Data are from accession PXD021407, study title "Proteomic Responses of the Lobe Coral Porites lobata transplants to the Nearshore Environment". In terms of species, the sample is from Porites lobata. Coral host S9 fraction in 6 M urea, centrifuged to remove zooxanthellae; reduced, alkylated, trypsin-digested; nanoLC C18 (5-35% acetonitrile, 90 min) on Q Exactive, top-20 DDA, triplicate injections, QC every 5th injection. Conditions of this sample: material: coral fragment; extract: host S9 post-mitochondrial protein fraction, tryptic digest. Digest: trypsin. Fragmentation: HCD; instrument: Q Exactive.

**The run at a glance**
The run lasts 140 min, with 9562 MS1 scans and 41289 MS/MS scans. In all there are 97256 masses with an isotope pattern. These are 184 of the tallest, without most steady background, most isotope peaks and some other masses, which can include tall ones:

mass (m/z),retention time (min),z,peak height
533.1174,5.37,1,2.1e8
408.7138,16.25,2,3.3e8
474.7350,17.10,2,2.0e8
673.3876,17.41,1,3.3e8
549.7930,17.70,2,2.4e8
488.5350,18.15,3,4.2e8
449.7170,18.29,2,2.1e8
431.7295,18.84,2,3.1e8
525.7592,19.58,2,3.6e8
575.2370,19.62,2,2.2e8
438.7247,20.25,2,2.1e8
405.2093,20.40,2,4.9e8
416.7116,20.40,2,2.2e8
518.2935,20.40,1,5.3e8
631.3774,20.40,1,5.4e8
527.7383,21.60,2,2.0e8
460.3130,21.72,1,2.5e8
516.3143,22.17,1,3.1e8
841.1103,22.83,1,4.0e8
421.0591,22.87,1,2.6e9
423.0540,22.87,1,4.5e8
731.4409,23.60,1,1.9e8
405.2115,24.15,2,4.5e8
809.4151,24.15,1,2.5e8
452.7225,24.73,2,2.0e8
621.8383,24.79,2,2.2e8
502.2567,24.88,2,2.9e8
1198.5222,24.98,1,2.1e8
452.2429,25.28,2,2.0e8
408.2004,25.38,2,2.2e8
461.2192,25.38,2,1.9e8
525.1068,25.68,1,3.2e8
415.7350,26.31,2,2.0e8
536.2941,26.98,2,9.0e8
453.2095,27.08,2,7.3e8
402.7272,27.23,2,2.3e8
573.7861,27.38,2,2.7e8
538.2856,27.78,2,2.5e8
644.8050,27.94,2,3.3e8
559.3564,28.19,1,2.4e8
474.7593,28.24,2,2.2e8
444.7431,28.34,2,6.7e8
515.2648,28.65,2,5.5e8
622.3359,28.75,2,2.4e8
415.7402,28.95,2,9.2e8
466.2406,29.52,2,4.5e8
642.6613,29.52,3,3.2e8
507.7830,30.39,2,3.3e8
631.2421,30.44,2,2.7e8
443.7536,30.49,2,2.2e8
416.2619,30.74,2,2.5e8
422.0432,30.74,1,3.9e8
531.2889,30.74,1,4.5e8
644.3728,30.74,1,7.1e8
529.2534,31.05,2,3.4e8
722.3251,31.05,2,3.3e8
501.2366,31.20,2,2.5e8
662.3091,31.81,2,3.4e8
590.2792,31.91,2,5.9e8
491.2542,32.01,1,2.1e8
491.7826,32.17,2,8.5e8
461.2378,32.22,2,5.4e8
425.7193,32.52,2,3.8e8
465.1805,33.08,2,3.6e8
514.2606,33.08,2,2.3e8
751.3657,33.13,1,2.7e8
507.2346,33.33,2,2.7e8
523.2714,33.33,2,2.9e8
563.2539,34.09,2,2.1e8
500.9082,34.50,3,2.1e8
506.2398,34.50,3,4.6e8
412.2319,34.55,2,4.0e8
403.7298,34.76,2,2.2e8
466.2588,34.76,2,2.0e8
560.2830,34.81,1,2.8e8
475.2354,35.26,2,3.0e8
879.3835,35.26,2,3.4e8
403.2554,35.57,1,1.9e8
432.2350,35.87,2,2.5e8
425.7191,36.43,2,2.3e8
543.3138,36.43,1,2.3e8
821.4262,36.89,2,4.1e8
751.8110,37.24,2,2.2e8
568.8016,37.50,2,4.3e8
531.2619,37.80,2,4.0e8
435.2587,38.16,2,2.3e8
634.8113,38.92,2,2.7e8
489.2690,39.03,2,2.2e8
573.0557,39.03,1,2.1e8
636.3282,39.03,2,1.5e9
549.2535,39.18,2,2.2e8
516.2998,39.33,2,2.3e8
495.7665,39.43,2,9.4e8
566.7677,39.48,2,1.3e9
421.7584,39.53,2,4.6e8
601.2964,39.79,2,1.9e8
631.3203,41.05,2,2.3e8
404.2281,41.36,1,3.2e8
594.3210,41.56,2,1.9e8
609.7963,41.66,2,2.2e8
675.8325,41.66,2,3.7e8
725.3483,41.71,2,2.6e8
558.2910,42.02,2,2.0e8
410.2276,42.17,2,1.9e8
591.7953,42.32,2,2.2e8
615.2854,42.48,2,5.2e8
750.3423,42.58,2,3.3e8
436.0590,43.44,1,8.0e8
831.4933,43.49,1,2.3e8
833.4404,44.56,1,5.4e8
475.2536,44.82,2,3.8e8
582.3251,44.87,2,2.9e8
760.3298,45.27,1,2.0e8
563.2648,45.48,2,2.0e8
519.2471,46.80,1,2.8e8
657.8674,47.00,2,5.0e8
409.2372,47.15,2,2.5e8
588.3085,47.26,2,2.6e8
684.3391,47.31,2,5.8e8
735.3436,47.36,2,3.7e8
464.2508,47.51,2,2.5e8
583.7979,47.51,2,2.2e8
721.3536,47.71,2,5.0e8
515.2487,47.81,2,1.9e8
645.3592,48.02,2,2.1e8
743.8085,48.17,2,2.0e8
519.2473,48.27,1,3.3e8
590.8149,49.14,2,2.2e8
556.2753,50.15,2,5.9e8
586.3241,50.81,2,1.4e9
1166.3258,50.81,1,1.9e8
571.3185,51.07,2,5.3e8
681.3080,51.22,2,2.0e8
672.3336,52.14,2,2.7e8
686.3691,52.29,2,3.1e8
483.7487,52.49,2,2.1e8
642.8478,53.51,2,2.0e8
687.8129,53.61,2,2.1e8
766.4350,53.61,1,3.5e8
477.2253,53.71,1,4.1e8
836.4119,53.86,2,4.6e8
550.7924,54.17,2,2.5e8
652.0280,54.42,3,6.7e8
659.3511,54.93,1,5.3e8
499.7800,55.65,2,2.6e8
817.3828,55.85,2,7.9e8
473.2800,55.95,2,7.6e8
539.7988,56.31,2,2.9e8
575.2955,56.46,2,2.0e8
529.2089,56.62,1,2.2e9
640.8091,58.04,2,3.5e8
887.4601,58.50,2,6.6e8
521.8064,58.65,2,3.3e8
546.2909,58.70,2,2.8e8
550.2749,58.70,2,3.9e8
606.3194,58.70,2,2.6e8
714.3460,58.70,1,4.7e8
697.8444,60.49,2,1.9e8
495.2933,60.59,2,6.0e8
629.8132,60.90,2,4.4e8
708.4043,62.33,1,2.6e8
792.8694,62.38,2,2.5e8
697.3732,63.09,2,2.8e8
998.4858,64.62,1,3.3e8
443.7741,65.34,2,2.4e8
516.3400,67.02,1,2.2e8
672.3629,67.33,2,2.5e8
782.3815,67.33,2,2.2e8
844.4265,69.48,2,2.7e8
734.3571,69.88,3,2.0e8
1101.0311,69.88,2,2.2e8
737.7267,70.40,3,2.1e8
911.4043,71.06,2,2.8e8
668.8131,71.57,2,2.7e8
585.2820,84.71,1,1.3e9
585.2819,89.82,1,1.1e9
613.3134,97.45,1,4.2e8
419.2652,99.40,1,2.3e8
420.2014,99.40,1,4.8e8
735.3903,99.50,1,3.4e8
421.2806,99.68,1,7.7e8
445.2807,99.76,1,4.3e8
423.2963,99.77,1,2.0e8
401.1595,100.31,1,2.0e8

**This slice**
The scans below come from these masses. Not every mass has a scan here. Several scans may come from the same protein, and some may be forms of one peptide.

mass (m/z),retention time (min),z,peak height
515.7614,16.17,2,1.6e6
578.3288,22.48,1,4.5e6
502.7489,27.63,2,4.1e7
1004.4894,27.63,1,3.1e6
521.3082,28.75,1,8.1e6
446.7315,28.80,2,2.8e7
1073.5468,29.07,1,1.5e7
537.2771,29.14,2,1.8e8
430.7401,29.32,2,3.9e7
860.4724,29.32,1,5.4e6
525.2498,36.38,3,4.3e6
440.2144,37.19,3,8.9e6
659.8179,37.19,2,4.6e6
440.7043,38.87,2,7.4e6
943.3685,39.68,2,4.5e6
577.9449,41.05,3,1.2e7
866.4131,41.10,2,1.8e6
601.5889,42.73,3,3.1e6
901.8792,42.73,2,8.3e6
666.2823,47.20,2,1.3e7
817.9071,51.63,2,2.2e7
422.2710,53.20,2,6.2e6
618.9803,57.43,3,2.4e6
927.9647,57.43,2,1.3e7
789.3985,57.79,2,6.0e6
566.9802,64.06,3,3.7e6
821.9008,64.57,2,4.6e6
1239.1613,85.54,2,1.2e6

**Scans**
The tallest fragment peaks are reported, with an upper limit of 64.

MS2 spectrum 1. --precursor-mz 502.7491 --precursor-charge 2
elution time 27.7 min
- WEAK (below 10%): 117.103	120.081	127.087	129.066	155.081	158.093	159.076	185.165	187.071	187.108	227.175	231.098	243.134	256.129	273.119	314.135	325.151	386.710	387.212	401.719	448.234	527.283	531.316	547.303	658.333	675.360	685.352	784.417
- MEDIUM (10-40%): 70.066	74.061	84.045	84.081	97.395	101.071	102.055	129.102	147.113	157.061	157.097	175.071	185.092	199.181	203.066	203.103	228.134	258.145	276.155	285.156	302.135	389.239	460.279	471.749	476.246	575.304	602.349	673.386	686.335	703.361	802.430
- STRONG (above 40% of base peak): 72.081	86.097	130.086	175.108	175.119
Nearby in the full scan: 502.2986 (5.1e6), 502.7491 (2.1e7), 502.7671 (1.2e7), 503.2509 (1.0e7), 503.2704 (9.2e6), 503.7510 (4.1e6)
Candidates:
- SDVQGELEK (almost certain, 99%)
Ion assignments: 147.113 is y1, 276.155 is y2, 389.239 is y3, 575.304 is y5, 703.361 is y6, 802.430 is y7, 401.719 is y7^2, 203.066 is b2, 302.135 is b3, 129.102 is y1-H2O, 130.086 is y1-NH3, 258.145 is y2-H2O, 685.352 is y6-H2O, 686.335 is y6-NH3, 784.417 is y7-H2O, 175.071 is a2, 159.076 is int. GE-CO, 187.071 is int. GE, 228.134 is int. VQ, 243.134 is int. EL, 285.156 is int. VQG, 72.081 is immonium V, 84.045 is immonium E-H2O, 84.081 is immonium K-NH3, 86.097 is immonium L/I, 101.071 is immonium Q, 102.055 is immonium E
Another precursor seems to contribute: TTEAAAALEK [z=2] - 203.103 is b2, 460.279 is y4, 531.316 is y5, 602.349 is y6, 673.386 is y7

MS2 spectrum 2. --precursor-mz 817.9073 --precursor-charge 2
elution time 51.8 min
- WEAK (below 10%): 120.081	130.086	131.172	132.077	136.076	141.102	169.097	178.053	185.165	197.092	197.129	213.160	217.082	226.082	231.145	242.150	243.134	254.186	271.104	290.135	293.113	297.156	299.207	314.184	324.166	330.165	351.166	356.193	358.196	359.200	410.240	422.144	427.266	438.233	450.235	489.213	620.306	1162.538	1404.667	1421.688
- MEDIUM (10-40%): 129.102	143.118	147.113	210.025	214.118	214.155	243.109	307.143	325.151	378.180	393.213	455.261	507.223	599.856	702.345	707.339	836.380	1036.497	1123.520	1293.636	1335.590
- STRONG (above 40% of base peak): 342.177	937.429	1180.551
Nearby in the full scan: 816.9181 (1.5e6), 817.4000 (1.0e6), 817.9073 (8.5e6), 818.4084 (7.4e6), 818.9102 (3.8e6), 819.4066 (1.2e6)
Candidates:
- VNQIGSVTESIEAC[Carbamidomethyl]K (almost certain, 99%)
Ion assignments: 147.113 is y1, 307.143 is y2, 378.180 is y3, 507.223 is y4, 620.306 is y5, 707.339 is y6, 836.380 is y7, 937.429 is y8, 1036.497 is y9, 1123.520 is y10, 1180.551 is y11, 1293.636 is y12, 1421.688 is y13, 214.118 is b2, 342.177 is b3, 455.261 is b4, 129.102 is y1-H2O, 130.086 is y1-NH3, 489.213 is y4-H2O, 1162.538 is y11-H2O, 1404.667 is y13-NH3, 702.345 is y13-H2O^2, 197.092 is b2-NH3, 324.166 is b3-H2O, 325.151 is b3-NH3, 438.233 is b4-NH3, 314.184 is a3, 427.266 is a4, 214.155 is int. QI-CO, 217.082 is int. ES, 242.150 is int. QI, 243.109 is int. NQ, 243.134 is int. IE, 330.165 is int. VTE, 356.193 is int. NQI

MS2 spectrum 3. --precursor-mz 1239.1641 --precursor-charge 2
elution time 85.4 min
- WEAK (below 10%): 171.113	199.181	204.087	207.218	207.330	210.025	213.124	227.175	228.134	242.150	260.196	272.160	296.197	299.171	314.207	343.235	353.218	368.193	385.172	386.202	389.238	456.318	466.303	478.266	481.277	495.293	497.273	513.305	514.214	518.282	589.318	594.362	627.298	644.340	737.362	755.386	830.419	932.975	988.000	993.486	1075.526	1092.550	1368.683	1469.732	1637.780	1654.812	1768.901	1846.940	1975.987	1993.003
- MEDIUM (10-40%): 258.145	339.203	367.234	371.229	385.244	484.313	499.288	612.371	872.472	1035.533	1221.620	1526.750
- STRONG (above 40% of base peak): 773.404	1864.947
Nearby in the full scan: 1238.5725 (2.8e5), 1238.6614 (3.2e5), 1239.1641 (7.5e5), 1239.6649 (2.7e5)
Candidates:
- LISAVQPLQGTFWYVPSAEELK selected as M+1 (almost certain, 99%)
Ion assignments: 260.196 is y2, 389.238 is y3, 518.282 is y4, 589.318 is y5, 773.404 is y7, 872.472 is y8, 1035.533 is y9, 1221.620 is y10, 1368.683 is y11, 1469.732 is y12, 1526.750 is y13, 1654.812 is y14, 1864.947 is y16, 932.975 is y16^2, 1993.003 is y17, 227.175 is b2, 314.207 is b3, 385.244 is b4, 484.313 is b5, 612.371 is b6, 371.229 is y3-H2O, 755.386 is y7-H2O, 1637.780 is y14-NH3, 1846.940 is y16-H2O, 1975.987 is y17-NH3, 988.000 is y17-H2O^2, 296.197 is b3-H2O, 367.234 is b4-H2O, 466.303 is b5-H2O, 594.362 is b6-H2O, 199.181 is a2, 456.318 is a5, 171.113 is int. AV, 228.134 is int. VQ, 242.150 is int. LQ, 258.145 is int. SAV, 272.160 is int. ISA, 299.171 is int. AVQ, 339.203 is int. QPL, 385.172 is int. PSAE, 386.202 is int. SAVQ, 497.273 is int. PLQGT, 514.214 is int. PSAEE, 627.298 is int. PSAEEL, 644.340 is int. PLQGTF

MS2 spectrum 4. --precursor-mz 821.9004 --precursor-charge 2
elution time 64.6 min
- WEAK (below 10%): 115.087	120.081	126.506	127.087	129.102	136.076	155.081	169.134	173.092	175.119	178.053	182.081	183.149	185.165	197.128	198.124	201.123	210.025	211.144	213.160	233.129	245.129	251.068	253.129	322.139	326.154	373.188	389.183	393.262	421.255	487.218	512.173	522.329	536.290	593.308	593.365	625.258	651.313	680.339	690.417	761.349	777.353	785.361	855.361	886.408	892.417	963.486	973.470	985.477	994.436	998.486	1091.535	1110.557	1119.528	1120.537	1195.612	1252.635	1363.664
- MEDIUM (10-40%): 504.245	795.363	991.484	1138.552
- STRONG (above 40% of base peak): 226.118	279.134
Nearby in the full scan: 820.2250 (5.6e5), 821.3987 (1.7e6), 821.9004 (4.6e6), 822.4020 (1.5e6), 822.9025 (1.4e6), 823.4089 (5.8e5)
Candidates: no confident match

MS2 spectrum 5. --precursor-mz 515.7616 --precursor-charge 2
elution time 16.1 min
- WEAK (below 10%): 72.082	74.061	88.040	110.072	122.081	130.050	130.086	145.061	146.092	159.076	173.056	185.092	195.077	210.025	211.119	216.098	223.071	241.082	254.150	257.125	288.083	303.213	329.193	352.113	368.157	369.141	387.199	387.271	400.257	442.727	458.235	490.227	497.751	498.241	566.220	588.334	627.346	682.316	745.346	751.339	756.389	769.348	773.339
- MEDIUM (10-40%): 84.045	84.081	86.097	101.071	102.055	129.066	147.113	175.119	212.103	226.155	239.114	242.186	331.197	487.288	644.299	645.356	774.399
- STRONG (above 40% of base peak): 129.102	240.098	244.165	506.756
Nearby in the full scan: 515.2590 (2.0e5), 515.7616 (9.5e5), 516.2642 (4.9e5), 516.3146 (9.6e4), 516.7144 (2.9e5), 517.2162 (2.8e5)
Candidates: unassigned

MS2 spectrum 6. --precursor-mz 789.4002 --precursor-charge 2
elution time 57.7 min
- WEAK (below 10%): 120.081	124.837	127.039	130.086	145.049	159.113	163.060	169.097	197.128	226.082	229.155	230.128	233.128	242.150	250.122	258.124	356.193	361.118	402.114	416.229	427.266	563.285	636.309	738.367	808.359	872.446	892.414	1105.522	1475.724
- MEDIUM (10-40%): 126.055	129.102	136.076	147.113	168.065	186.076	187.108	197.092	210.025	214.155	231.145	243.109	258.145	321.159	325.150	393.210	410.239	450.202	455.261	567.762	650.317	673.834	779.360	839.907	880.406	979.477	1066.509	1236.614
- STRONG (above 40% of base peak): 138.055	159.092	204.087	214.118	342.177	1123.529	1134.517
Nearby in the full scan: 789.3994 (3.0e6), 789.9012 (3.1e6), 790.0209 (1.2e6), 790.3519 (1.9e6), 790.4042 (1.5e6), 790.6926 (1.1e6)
Relative to scan 2, this peptide measures about 57.01 Da lighter. Recurring here: that scan's b2, b3, b4 and y1. Moved by the same mass: scan 2's y2 to 250.122, y3 to 321.159, y4 to 450.202, y5 to 563.285, y6 to 650.317.
Candidates:
- VNQIGSVTESIEACK (highly likely, 90%)
Ion assignments: 147.113 is y1, 250.122 is y2, 321.159 is y3, 450.202 is y4, 563.285 is y5, 650.317 is y6, 779.360 is y7, 880.406 is y8, 979.477 is y9, 1066.509 is y10, 1123.529 is y11, 1236.614 is y12, 214.118 is b2, 342.177 is b3, 455.261 is b4, 129.102 is y1-H2O, 130.086 is y1-NH3, 1105.522 is y11-H2O, 673.834 is y13-H2O^2, 197.092 is b2-NH3, 325.150 is b3-NH3, 427.266 is a4, 159.113 is int. SV-CO, 169.097 is int. SV-H2O, 187.108 is int. SV, 214.155 is int. QI-CO, 242.150 is int. QI, 243.109 is int. NQ, 258.145 is int. IGS, 356.193 is int. NQI

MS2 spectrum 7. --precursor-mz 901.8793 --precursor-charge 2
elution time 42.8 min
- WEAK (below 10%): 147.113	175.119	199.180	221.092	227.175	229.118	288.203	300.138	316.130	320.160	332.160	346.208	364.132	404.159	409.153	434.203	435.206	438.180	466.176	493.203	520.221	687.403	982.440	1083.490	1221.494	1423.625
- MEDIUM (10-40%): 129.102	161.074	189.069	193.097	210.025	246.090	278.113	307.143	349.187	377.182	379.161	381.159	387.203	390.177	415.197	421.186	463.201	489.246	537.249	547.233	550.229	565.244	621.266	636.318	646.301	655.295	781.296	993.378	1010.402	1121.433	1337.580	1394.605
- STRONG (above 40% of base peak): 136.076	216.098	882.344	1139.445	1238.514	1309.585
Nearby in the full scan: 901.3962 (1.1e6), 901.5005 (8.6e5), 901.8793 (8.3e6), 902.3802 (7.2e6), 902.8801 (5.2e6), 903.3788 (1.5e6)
Candidates:
- GMGYGVVEQTC[Carbamidomethyl]AENC[Carbamidomethyl]K (almost certain, 99%)
Ion assignments: 147.113 is y1, 307.143 is y2, 421.186 is y3, 550.229 is y4, 621.266 is y5, 781.296 is y6, 882.344 is y7, 1010.402 is y8, 1139.445 is y9, 1238.514 is y10, 1337.580 is y11, 1394.605 is y12, 189.069 is b2, 246.090 is b3, 409.153 is b4, 466.176 is b5, 565.244 is b6, 129.102 is y1-H2O, 404.159 is y3-NH3, 993.378 is y8-NH3, 1121.433 is y9-H2O, 1221.494 is y10-NH3, 547.233 is b6-H2O, 646.301 is b7-H2O, 161.074 is a2, 381.159 is a4, 438.180 is a5, 537.249 is a6, 193.097 is int. GY-CO, 221.092 is int. GY, 229.118 is int. VE, 278.113 is int. GYG, 320.160 is int. YGV, 377.182 is int. GYGV, 136.076 is immonium Y

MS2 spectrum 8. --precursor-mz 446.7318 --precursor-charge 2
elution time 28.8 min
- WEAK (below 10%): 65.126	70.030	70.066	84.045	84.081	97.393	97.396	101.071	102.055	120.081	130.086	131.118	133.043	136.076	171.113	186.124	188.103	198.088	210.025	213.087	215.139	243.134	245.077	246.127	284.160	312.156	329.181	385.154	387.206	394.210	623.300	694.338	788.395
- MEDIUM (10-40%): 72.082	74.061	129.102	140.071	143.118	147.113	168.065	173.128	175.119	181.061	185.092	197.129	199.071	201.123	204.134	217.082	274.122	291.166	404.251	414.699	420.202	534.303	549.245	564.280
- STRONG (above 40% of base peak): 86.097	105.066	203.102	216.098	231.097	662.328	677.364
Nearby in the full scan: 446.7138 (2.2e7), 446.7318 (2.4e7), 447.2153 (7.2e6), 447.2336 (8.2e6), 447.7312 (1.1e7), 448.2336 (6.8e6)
Candidates:
- SQIC[Carbamidomethyl]LSGK (almost certain, 99%)
Ion assignments: 147.113 is y1, 204.134 is y2, 291.166 is y3, 404.251 is y4, 564.280 is y5, 677.364 is y6, 216.098 is b2, 329.181 is b3, 129.102 is y1-H2O, 130.086 is y1-NH3, 186.124 is y2-H2O, 788.395 is y7-NH3, 394.210 is y7-H2O^2, 198.088 is b2-H2O, 199.071 is b2-NH3, 312.156 is b3-NH3, 188.103 is a2, 387.206 is int. IC[Carbamidomethyl]L, 84.045 is immonium Q-NH3, 84.081 is immonium K-NH3, 86.097 is immonium L/I, 101.071 is immonium Q, 133.043 is immonium C(cam)

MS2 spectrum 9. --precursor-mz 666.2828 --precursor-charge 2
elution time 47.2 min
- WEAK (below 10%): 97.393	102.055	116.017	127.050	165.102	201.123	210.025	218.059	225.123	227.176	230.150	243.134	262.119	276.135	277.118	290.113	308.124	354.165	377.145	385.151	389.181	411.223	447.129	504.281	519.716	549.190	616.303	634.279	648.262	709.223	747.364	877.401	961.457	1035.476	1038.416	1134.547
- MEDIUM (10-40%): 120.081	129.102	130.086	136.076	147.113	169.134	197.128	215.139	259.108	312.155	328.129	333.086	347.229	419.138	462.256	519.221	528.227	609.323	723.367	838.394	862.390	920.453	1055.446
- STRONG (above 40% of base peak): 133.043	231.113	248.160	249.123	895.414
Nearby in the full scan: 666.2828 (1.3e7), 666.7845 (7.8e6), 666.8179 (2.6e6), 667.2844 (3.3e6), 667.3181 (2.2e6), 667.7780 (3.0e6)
Candidates:
- EFC[Carbamidomethyl]GDNFDVTK (almost certain, 99%)
Ion assignments: 147.113 is y1, 248.160 is y2, 347.229 is y3, 462.256 is y4, 609.323 is y5, 723.367 is y6, 838.394 is y7, 895.414 is y8, 1055.446 is y9, 528.227 is y9^2, 277.118 is b2, 129.102 is y1-H2O, 130.086 is y1-NH3, 230.150 is y2-H2O, 877.401 is y8-H2O, 1038.416 is y9-NH3, 519.221 is y9-H2O^2, 519.716 is y9-NH3^2, 259.108 is b2-H2O, 419.138 is b3-H2O, 102.055 is a1, 249.123 is a2, 201.123 is int. VT, 218.059 is int. C[Carbamidomethyl]G, 262.119 is int. NF, 333.086 is int. C[Carbamidomethyl]GD, 377.145 is int. DNF, 447.129 is int. C[Carbamidomethyl]GDN, 120.081 is immonium F, 133.043 is immonium C(cam)
Another precursor seems to contribute: VPVDPMTSPPYK [z=2] - 197.128 is b2, 411.223 is b4, 504.281 is y4, 920.453 is y8, 1035.476 is y9, 1134.547 is y10

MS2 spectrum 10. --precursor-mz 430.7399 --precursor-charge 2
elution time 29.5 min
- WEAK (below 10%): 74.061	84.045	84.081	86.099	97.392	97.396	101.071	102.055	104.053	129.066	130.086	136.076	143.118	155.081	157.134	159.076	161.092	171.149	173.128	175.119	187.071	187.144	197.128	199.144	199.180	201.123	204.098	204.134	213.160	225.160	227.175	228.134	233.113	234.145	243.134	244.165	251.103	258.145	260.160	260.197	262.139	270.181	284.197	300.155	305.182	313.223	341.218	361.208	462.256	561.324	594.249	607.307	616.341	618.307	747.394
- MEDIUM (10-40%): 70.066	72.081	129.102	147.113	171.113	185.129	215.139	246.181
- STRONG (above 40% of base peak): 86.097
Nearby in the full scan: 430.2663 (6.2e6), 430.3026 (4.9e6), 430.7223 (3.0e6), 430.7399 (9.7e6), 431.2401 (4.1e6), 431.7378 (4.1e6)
Candidates:
- LGEVTVDK (almost certain, 99%)
Ion assignments: 147.113 is y1, 262.139 is y2, 361.208 is y3, 462.256 is y4, 561.324 is y5, 747.394 is y7, 171.113 is b2, 300.155 is b3, 129.102 is y1-H2O, 130.086 is y1-NH3, 143.118 is a2, 159.076 is int. GE-CO, 173.128 is int. VT-CO, 187.071 is int. GE, 201.123 is int. VT, 72.081 is immonium V, 74.061 is immonium T, 84.045 is immonium E-H2O, 84.081 is immonium K-NH3, 86.097 is immonium L/I, 102.055 is immonium E

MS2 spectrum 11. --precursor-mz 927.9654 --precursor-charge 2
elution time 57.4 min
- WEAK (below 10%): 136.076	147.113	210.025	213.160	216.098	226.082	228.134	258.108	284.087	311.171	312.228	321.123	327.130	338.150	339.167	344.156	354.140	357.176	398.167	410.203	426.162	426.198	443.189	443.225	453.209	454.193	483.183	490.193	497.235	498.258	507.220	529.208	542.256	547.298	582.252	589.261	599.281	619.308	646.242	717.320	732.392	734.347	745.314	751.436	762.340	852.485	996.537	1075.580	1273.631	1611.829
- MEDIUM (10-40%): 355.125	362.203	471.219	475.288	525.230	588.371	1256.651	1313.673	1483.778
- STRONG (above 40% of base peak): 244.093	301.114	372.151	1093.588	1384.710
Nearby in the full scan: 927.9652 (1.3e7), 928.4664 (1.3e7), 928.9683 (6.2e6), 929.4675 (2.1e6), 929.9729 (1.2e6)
Candidates:
- NEGAVAGYPGSTYLLSQK (almost certain, 99%)
Ion assignments: 147.113 is y1, 362.203 is y3, 475.288 is y4, 588.371 is y5, 751.436 is y6, 852.485 is y7, 996.537 is y9, 1093.588 is y10, 547.298 is y10^2, 1256.651 is y11, 1313.673 is y12, 1384.710 is y13, 1483.778 is y14, 1611.829 is y16, 244.093 is b2, 301.114 is b3, 372.151 is b4, 471.219 is b5, 542.256 is b6, 599.281 is b7, 762.340 is b8, 1075.580 is y10-H2O, 226.082 is b2-H2O, 284.087 is b3-NH3, 354.140 is b4-H2O, 355.125 is b4-NH3, 453.209 is b5-H2O, 454.193 is b5-NH3, 525.230 is b6-NH3, 582.252 is b7-NH3, 745.314 is b8-NH3, 216.098 is a2, 344.156 is a4, 443.225 is a5, 734.347 is a8, 228.134 is int. GAV, 258.108 is int. EGA, 357.176 is int. EGAV, 619.308 is int. PGSTYL, 136.076 is immonium Y

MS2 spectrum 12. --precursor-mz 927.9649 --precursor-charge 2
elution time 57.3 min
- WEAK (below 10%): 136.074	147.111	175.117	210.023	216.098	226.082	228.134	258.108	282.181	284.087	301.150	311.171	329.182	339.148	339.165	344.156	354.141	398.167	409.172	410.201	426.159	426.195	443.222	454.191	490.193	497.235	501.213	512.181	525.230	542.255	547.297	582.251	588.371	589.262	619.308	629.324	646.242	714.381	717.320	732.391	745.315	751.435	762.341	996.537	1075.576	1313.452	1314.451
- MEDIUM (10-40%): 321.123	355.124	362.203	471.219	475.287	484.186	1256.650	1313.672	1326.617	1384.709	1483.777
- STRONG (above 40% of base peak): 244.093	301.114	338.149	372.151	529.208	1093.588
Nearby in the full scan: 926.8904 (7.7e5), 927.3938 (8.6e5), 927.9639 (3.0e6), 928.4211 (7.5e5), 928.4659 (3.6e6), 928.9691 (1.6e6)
Same precursor as scan 11 and at about the same time. Shared peaks include that scan's y6, y9, y10, y10^2, y11, y12, y13 and y14.
Candidates:
- NEGAVAGYPGSTYLLSQK (almost certain, 99%)
Ion assignments: 147.111 is y1, 362.203 is y3, 475.287 is y4, 588.371 is y5, 751.435 is y6, 996.537 is y9, 1093.588 is y10, 547.297 is y10^2, 1256.650 is y11, 1313.672 is y12, 1384.709 is y13, 1483.777 is y14, 244.093 is b2, 301.114 is b3, 372.151 is b4, 471.219 is b5, 542.255 is b6, 762.341 is b8, 1075.576 is y10-H2O, 226.082 is b2-H2O, 284.087 is b3-NH3, 354.141 is b4-H2O, 355.124 is b4-NH3, 454.191 is b5-NH3, 525.230 is b6-NH3, 582.251 is b7-NH3, 745.315 is b8-NH3, 216.098 is a2, 344.156 is a4, 443.222 is a5, 228.134 is int. GAV, 258.108 is int. EGA, 311.171 is int. LSQ-H2O, 329.182 is int. LSQ, 409.172 is int. GSTY, 619.308 is int. PGSTYL, 136.074 is immonium Y

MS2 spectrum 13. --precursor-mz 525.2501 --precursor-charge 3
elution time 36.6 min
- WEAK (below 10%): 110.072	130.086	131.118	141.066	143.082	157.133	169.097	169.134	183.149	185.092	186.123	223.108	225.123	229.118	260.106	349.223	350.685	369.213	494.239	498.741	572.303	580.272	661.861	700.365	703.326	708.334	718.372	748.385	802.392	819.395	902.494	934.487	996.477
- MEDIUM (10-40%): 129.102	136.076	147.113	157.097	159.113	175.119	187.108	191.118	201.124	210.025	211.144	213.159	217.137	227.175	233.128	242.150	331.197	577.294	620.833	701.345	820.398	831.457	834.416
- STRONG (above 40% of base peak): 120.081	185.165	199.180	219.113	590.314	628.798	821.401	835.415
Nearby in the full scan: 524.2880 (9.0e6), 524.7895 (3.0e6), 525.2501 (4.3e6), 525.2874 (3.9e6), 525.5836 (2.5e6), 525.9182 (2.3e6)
Candidates:
- VSMPYGHVENEPSK (almost certain, 99%)
Ion assignments: 147.113 is y1, 331.197 is y3, 703.326 is y6, 802.392 is y7, 996.477 is y9, 498.741 is y9^2, 580.272 is y10^2, 628.798 is y11^2, 187.108 is b2, 129.102 is y1-H2O, 130.086 is y1-NH3, 157.097 is y3-H2O^2, 169.097 is b2-H2O, 159.113 is a2, 110.072 is immonium H, 136.076 is immonium Y

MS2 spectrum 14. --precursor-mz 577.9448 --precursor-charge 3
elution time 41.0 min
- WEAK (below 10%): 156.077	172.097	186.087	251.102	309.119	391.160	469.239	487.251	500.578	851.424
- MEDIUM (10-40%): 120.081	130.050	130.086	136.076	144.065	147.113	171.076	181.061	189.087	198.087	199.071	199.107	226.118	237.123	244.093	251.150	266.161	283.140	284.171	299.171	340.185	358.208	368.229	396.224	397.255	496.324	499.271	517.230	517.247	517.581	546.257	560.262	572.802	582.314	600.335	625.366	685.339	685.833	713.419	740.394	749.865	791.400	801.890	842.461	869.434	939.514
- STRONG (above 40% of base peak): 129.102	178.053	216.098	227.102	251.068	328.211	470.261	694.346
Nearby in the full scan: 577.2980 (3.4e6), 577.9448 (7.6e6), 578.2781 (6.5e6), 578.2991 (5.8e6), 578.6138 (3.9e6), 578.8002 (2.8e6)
Candidates:
- [Acetyl]-SSQNEFKEDEVLHK (almost certain, 99%)
Ion assignments: 147.113 is y1, 284.171 is y2, 397.255 is y3, 496.324 is y4, 625.366 is y5, 740.394 is y6, 869.434 is y7, 499.271 is y8^2, 572.802 is y9^2, 694.346 is y11^2, 801.890 is y13^2, 130.050 is b1, 129.102 is y1-H2O, 130.086 is y1-NH3, 266.161 is y2-H2O, 851.424 is y7-H2O, 685.339 is y11-H2O^2, 685.833 is y11-NH3^2, 749.865 is y12-NH3^2, 199.071 is b2-H2O, 189.087 is a2, 391.160 is int. NEF, 120.081 is immonium F

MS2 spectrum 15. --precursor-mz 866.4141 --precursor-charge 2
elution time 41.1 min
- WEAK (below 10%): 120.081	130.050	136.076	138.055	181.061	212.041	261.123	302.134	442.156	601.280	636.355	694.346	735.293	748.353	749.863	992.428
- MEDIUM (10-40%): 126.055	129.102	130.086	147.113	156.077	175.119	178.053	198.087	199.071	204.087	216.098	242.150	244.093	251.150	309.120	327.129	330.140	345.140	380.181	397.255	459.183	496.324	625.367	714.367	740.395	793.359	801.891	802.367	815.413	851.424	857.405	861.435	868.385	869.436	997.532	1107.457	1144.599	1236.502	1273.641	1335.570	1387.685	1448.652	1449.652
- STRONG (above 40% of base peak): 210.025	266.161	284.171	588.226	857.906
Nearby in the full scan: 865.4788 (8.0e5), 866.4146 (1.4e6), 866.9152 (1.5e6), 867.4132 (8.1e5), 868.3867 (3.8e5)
Same neutral mass as scan 14, at another charge and at about the same time. The peaks in common include that scan's y2, y3, y4, y5, y6, y7, y11^2 and y13^2.
Candidates:
- [Acetyl]-SSQNEFKEDEVLHK (almost certain, 99%)
Ion assignments: 147.113 is y1, 284.171 is y2, 397.255 is y3, 496.324 is y4, 625.367 is y5, 740.395 is y6, 869.436 is y7, 997.532 is y8, 1144.599 is y9, 1273.641 is y10, 1387.685 is y11, 694.346 is y11^2, 801.891 is y13^2, 130.050 is b1, 345.140 is b3, 459.183 is b4, 588.226 is b5, 735.293 is b6, 992.428 is b8, 1107.457 is b9, 1236.502 is b10, 1335.570 is b11, 1448.652 is b12, 793.359 is b13^2, 129.102 is y1-H2O, 130.086 is y1-NH3, 266.161 is y2-H2O, 851.424 is y7-H2O, 749.863 is y12-NH3^2, 199.071 is b2-H2O, 327.129 is b3-H2O, 442.156 is b4-NH3, 857.405 is p-H2O^2, 857.906 is p-NH3^2, 198.087 is int. SQ-H2O, 216.098 is int. SQ, 244.093 is int. NE, 251.150 is int. LH, 330.140 is int. SQN, 120.081 is immonium F, 1449.652 is b12 13C

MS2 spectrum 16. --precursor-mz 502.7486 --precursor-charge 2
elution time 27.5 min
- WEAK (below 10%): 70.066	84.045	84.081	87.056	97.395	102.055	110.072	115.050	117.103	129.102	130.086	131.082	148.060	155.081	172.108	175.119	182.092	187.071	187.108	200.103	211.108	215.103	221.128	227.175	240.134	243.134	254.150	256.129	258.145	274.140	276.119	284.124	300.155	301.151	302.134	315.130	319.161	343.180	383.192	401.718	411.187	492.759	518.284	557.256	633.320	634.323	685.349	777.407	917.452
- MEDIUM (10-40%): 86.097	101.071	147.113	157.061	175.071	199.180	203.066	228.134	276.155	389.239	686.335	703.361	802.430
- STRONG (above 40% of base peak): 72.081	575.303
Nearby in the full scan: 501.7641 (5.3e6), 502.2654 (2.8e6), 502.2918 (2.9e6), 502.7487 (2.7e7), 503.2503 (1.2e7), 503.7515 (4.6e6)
Same precursor as scan 1 and at about the same time. Shared peaks include scan 1's b3, y1, y2, y3, y5, y6, y7 and y7^2.
Candidates:
- SDVQGELEK (almost certain, 99%)
Ion assignments: 147.113 is y1, 276.155 is y2, 389.239 is y3, 518.284 is y4, 575.303 is y5, 703.361 is y6, 802.430 is y7, 401.718 is y7^2, 917.452 is y8, 203.066 is b2, 302.134 is b3, 129.102 is y1-H2O, 130.086 is y1-NH3, 258.145 is y2-H2O, 685.349 is y6-H2O, 686.335 is y6-NH3, 343.180 is y6-H2O^2, 284.124 is b3-H2O, 175.071 is a2, 274.140 is a3, 187.071 is int. GE, 187.108 is int. DV-CO, 215.103 is int. DV, 228.134 is int. VQ, 243.134 is int. EL, 300.155 is int. GEL, 315.130 is int. QGE, 72.081 is immonium V, 84.045 is immonium E-H2O, 84.081 is immonium K-NH3, 86.097 is immonium L/I, 101.071 is immonium Q, 102.055 is immonium E

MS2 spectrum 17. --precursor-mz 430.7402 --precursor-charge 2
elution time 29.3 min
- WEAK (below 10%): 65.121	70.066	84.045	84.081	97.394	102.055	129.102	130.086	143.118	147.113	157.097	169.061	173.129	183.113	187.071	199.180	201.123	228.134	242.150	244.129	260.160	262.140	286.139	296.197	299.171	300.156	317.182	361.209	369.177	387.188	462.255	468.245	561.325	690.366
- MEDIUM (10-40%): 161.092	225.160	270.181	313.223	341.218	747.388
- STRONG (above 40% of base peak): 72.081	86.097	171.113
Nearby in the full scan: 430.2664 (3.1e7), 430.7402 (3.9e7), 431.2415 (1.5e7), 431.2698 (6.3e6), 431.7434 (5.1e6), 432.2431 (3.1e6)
The same precursor as scan 10 and at about the same time. Shared peaks include that scan's b2, b3, y1, y2, y3, y4, y5 and y7.
Candidates:
- LGEVTVDK (almost certain, 99%)
Ion assignments: 147.113 is y1, 262.140 is y2, 361.209 is y3, 462.255 is y4, 561.325 is y5, 690.366 is y6, 747.388 is y7, 171.113 is b2, 300.156 is b3, 129.102 is y1-H2O, 130.086 is y1-NH3, 244.129 is y2-H2O, 143.118 is a2, 169.061 is int. GE-H2O, 173.129 is int. VT-CO, 183.113 is int. VT-H2O, 187.071 is int. GE, 201.123 is int. VT, 286.139 is int. GEV, 387.188 is int. GEVT, 72.081 is immonium V, 84.045 is immonium E-H2O, 84.081 is immonium K-NH3, 86.097 is immonium L/I, 102.055 is immonium E

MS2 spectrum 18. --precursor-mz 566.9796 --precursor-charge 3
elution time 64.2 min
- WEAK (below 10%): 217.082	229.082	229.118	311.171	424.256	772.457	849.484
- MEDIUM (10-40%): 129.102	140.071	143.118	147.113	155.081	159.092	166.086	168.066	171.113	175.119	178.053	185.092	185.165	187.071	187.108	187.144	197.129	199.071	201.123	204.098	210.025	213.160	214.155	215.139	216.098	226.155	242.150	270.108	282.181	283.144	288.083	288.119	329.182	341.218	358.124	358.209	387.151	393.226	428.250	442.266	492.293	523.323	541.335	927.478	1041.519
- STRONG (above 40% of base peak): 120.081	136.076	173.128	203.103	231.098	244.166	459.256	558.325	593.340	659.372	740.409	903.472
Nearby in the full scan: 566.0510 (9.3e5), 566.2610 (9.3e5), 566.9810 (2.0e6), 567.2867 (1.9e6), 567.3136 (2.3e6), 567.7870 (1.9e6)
Candidates:
- VSIQIVGDDLTVTNPK (almost certain, 99%)
Ion assignments: 147.113 is y1, 244.166 is y2, 358.209 is y3, 459.256 is y4, 558.325 is y5, 659.372 is y6, 772.457 is y7, 187.108 is b2, 428.250 is b4, 541.335 is b5, 927.478 is b9, 129.102 is y1-H2O, 226.155 is y2-H2O, 1041.519 is y10-H2O, 282.181 is b3-H2O, 523.323 is b5-H2O, 288.083 is int. GDD, 311.171 is int. SIQ-H2O, 329.182 is int. SIQ, 341.218 is int. QIV, 387.151 is int. VGDD, 442.266 is int. SIQI

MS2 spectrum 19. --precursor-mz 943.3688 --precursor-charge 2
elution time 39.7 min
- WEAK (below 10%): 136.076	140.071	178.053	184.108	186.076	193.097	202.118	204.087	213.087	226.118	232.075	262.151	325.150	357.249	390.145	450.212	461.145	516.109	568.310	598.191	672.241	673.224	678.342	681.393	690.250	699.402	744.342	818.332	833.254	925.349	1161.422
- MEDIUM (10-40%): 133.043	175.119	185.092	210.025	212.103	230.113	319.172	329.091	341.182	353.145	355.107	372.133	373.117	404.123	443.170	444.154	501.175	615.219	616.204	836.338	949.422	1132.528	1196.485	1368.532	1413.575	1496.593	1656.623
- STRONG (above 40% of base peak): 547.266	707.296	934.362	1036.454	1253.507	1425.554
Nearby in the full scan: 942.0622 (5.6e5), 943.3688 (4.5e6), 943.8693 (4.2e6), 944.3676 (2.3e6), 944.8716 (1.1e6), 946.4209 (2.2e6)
Candidates:
- QTC[Carbamidomethyl]AGN[Deamidated]GC[Carbamidomethyl]SLEC[Carbamidomethyl]PMGSR (almost certain, 99%)
Ion assignments: 175.119 is y1, 262.151 is y2, 319.172 is y3, 450.212 is y4, 547.266 is y5, 707.296 is y6, 836.338 is y7, 949.422 is y8, 1036.454 is y9, 1196.485 is y10, 1253.507 is y11, 1368.532 is y12, 1425.554 is y13, 1496.593 is y14, 1656.623 is y15, 230.113 is b2, 390.145 is b3, 690.250 is b7, 818.332 is y7-H2O, 212.103 is b2-H2O, 213.087 is b2-NH3, 372.133 is b3-H2O, 373.117 is b3-NH3, 443.170 is b4-H2O, 444.154 is b4-NH3, 501.175 is b5-NH3, 615.219 is b6-H2O, 616.204 is b6-NH3, 672.241 is b7-H2O, 673.224 is b7-NH3, 833.254 is b8-NH3, 1161.422 is b11-H2O, 202.118 is a2, 934.362 is p-H2O^2, 232.075 is int. C[Carbamidomethyl]A, 404.123 is int. C[Carbamidomethyl]AGN[Deamidated], 133.043 is immonium C(cam)

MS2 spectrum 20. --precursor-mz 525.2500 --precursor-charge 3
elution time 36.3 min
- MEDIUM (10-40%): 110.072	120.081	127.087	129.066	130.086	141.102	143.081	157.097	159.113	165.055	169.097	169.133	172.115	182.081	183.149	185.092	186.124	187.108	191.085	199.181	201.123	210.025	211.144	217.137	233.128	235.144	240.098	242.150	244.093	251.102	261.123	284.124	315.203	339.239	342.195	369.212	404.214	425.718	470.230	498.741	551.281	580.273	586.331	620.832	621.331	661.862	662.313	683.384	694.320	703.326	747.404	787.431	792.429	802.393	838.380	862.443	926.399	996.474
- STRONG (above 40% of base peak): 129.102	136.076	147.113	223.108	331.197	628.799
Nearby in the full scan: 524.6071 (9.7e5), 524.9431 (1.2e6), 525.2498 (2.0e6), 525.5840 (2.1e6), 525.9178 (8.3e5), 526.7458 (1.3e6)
The same precursor as scan 13 and at about the same time. The peaks in common include that scan's y1, y3, y6, y7, y9, y9^2, y10^2 and y11^2.
Candidates:
- VSMPYGHVENEPSK (almost certain, 99%)
Ion assignments: 147.113 is y1, 331.197 is y3, 703.326 is y6, 802.393 is y7, 470.230 is y8^2, 996.474 is y9, 498.741 is y9^2, 580.273 is y10^2, 628.799 is y11^2, 694.320 is y12^2, 187.108 is b2, 129.102 is y1-H2O, 130.086 is y1-NH3, 157.097 is y3-H2O^2, 169.097 is b2-H2O, 159.113 is a2, 110.072 is immonium H, 136.076 is immonium Y

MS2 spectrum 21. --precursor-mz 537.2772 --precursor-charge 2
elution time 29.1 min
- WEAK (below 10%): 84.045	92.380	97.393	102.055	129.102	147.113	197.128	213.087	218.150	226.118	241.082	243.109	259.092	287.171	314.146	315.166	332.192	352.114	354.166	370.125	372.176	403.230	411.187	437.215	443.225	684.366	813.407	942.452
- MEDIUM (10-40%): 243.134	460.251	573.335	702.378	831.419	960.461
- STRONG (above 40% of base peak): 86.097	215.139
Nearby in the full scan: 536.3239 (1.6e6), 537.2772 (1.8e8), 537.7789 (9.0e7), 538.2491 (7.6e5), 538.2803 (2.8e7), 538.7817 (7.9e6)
Candidates:
- IEEELGANAK (almost certain, 99%)
Ion assignments: 147.113 is y1, 218.150 is y2, 332.192 is y3, 403.230 is y4, 460.251 is y5, 573.335 is y6, 287.171 is y6^2, 702.378 is y7, 831.419 is y8, 960.461 is y9, 243.134 is b2, 372.176 is b3, 129.102 is y1-H2O, 315.166 is y3-NH3, 443.225 is y5-NH3, 684.366 is y7-H2O, 813.407 is y8-H2O, 942.452 is y9-H2O, 354.166 is b3-H2O, 215.139 is a2, 241.082 is int. EE-H2O, 243.109 is int. GAN, 259.092 is int. EE, 314.146 is int. GANA, 84.045 is immonium E-H2O, 86.097 is immonium L/I, 102.055 is immonium E

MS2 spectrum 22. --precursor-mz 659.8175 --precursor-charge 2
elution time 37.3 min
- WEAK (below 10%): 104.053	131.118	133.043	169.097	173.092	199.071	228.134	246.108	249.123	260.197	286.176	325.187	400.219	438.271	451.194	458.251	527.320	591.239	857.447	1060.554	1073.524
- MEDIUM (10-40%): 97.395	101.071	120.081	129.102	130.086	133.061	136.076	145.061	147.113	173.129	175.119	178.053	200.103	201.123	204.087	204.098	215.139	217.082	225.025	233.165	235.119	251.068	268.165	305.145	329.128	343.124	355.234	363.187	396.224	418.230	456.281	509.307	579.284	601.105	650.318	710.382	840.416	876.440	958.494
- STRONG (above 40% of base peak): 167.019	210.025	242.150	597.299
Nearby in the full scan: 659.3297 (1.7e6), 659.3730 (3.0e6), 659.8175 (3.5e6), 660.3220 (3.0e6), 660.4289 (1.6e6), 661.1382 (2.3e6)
Candidates:
- SGTDTFIPHTDK (almost certain, 99%)
Ion assignments: 147.113 is y1, 363.187 is y3, 597.299 is y5, 710.382 is y6, 857.447 is y7, 958.494 is y8, 1073.524 is y9, 145.061 is b2, 246.108 is b3, 129.102 is y1-H2O, 130.086 is y1-NH3, 579.284 is y5-H2O, 343.124 is b4-H2O, 591.239 is b6-H2O, 451.194 is int. PHTD, 120.081 is immonium F

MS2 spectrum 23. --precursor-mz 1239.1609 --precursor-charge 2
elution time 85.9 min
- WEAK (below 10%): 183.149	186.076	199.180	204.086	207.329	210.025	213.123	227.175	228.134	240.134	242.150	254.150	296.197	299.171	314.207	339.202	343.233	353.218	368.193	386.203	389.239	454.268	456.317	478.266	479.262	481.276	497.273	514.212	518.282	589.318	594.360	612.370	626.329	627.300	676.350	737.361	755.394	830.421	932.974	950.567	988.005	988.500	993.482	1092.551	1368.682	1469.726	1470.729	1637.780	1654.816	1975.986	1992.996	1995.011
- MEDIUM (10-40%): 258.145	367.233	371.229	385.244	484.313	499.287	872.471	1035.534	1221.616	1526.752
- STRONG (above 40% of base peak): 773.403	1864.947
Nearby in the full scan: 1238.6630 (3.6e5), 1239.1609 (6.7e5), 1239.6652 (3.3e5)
Candidates:
- LISAVQPLQGTFWYVPSAEELK selected as M+1 (almost certain, 99%)
Ion assignments: 389.239 is y3, 518.282 is y4, 589.318 is y5, 676.350 is y6, 773.403 is y7, 872.471 is y8, 1035.534 is y9, 1221.616 is y10, 1368.682 is y11, 1469.726 is y12, 1526.752 is y13, 1654.816 is y14, 1864.947 is y16, 932.974 is y16^2, 1992.996 is y17, 227.175 is b2, 314.207 is b3, 385.244 is b4, 484.313 is b5, 612.370 is b6, 950.567 is b9, 371.229 is y3-H2O, 755.394 is y7-H2O, 1637.780 is y14-NH3, 1975.986 is y17-NH3, 988.005 is y17-H2O^2, 988.500 is y17-NH3^2, 296.197 is b3-H2O, 367.233 is b4-H2O, 594.360 is b6-H2O, 199.180 is a2, 456.317 is a5, 228.134 is int. VQ, 240.134 is int. SAV-H2O, 242.150 is int. LQ, 258.145 is int. SAV, 299.171 is int. AVQ, 339.202 is int. QPL, 386.203 is int. SAVQ, 497.273 is int. PLQGT, 514.212 is int. PSAEE, 627.300 is int. PSAEEL, 1470.729 is y12 13C

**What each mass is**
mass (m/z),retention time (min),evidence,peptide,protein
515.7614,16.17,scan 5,unknown,-
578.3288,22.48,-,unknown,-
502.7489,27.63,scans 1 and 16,SDVQGELEK,Uncharacterized protein (A0ABN8P1V8)
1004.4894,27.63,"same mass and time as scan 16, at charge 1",SDVQGELEK,Uncharacterized protein (A0ABN8P1V8)
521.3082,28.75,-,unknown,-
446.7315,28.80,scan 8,SQIC[Carbamidomethyl]LSGK,a variant or close relative of Uncharacterized protein (A0ABN8RBF8)
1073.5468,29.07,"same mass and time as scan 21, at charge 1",IEEELGANAK,Enolase (A0ABN8MYC1)
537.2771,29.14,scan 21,IEEELGANAK,Enolase (A0ABN8MYC1)
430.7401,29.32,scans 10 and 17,LGEVTVDK,Uncharacterized protein (A0ABN8P1V8)
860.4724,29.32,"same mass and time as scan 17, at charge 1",LGEVTVDK,Uncharacterized protein (A0ABN8P1V8)
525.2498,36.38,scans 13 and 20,VSMPYGHVENEPSK,Uncharacterized protein (A0ABN8P1V8)
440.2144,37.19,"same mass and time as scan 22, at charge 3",SGTDTFIPHTDK,Uncharacterized protein (A0ABN8P1V8)
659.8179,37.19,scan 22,SGTDTFIPHTDK,Uncharacterized protein (A0ABN8P1V8)
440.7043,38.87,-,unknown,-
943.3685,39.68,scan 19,QTC[Carbamidomethyl]AGN[Deamidated]GC[Carbamidomethyl]SLEC[Carbamidomethyl]PMGSR,Uncharacterized protein (A0ABN8RBF8)
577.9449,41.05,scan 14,[Acetyl]-SSQNEFKEDEVLHK,Uncharacterized protein (A0ABN8P1V8)
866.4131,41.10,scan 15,[Acetyl]-SSQNEFKEDEVLHK,Uncharacterized protein (A0ABN8P1V8)
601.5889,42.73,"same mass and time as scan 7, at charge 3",GMGYGVVEQTC[Carbamidomethyl]AENC[Carbamidomethyl]K,Uncharacterized protein (A0ABN8RBF8)
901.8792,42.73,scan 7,GMGYGVVEQTC[Carbamidomethyl]AENC[Carbamidomethyl]K,Uncharacterized protein (A0ABN8RBF8)
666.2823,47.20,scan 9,EFC[Carbamidomethyl]GDNFDVTK,Uncharacterized protein (A0ABN8P1V8)
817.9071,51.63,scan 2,VNQIGSVTESIEAC[Carbamidomethyl]K,Enolase (A0ABN8MYC1)
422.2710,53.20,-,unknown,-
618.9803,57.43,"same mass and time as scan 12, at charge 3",NEGAVAGYPGSTYLLSQK,Uncharacterized protein (A0ABN8P1V8)
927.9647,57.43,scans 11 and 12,NEGAVAGYPGSTYLLSQK,Uncharacterized protein (A0ABN8P1V8)
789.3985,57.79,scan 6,VNQIGSVTESIEACK,Enolase (A0ABN8MYC1)
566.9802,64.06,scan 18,VSIQIVGDDLTVTNPK,Enolase (A0ABN8MYC1)
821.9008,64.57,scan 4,unknown,-
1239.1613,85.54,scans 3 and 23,LISAVQPLQGTFWYVPSAEELK selected as M+1,Uncharacterized protein (A0ABN8P1V8)

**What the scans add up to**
- Scans 1, 3, 9, 10, 11, 12, 13, 14, 15, 16, 17, 20, 22 and 23: 8 peptides of Uncharacterized protein (PLOB_00034785, A0ABN8P1V8). These scans cover residues 2-15, 125-133, 144-154, 187-204, 228-239, 267-280 and 312-341 of its 3646 residues.
- Scans 2, 6, 18 and 21: 3 peptides of Enolase (PLOB_00039438, A0ABN8MYC1). These scans cover residues 429-444, 462-476 and 531-540 of its 551 residues.
- Scans 7, 8 and 19: 3 peptides of Uncharacterized protein (PLOB_00018390, A0ABN8RBF8) or of its close relatives.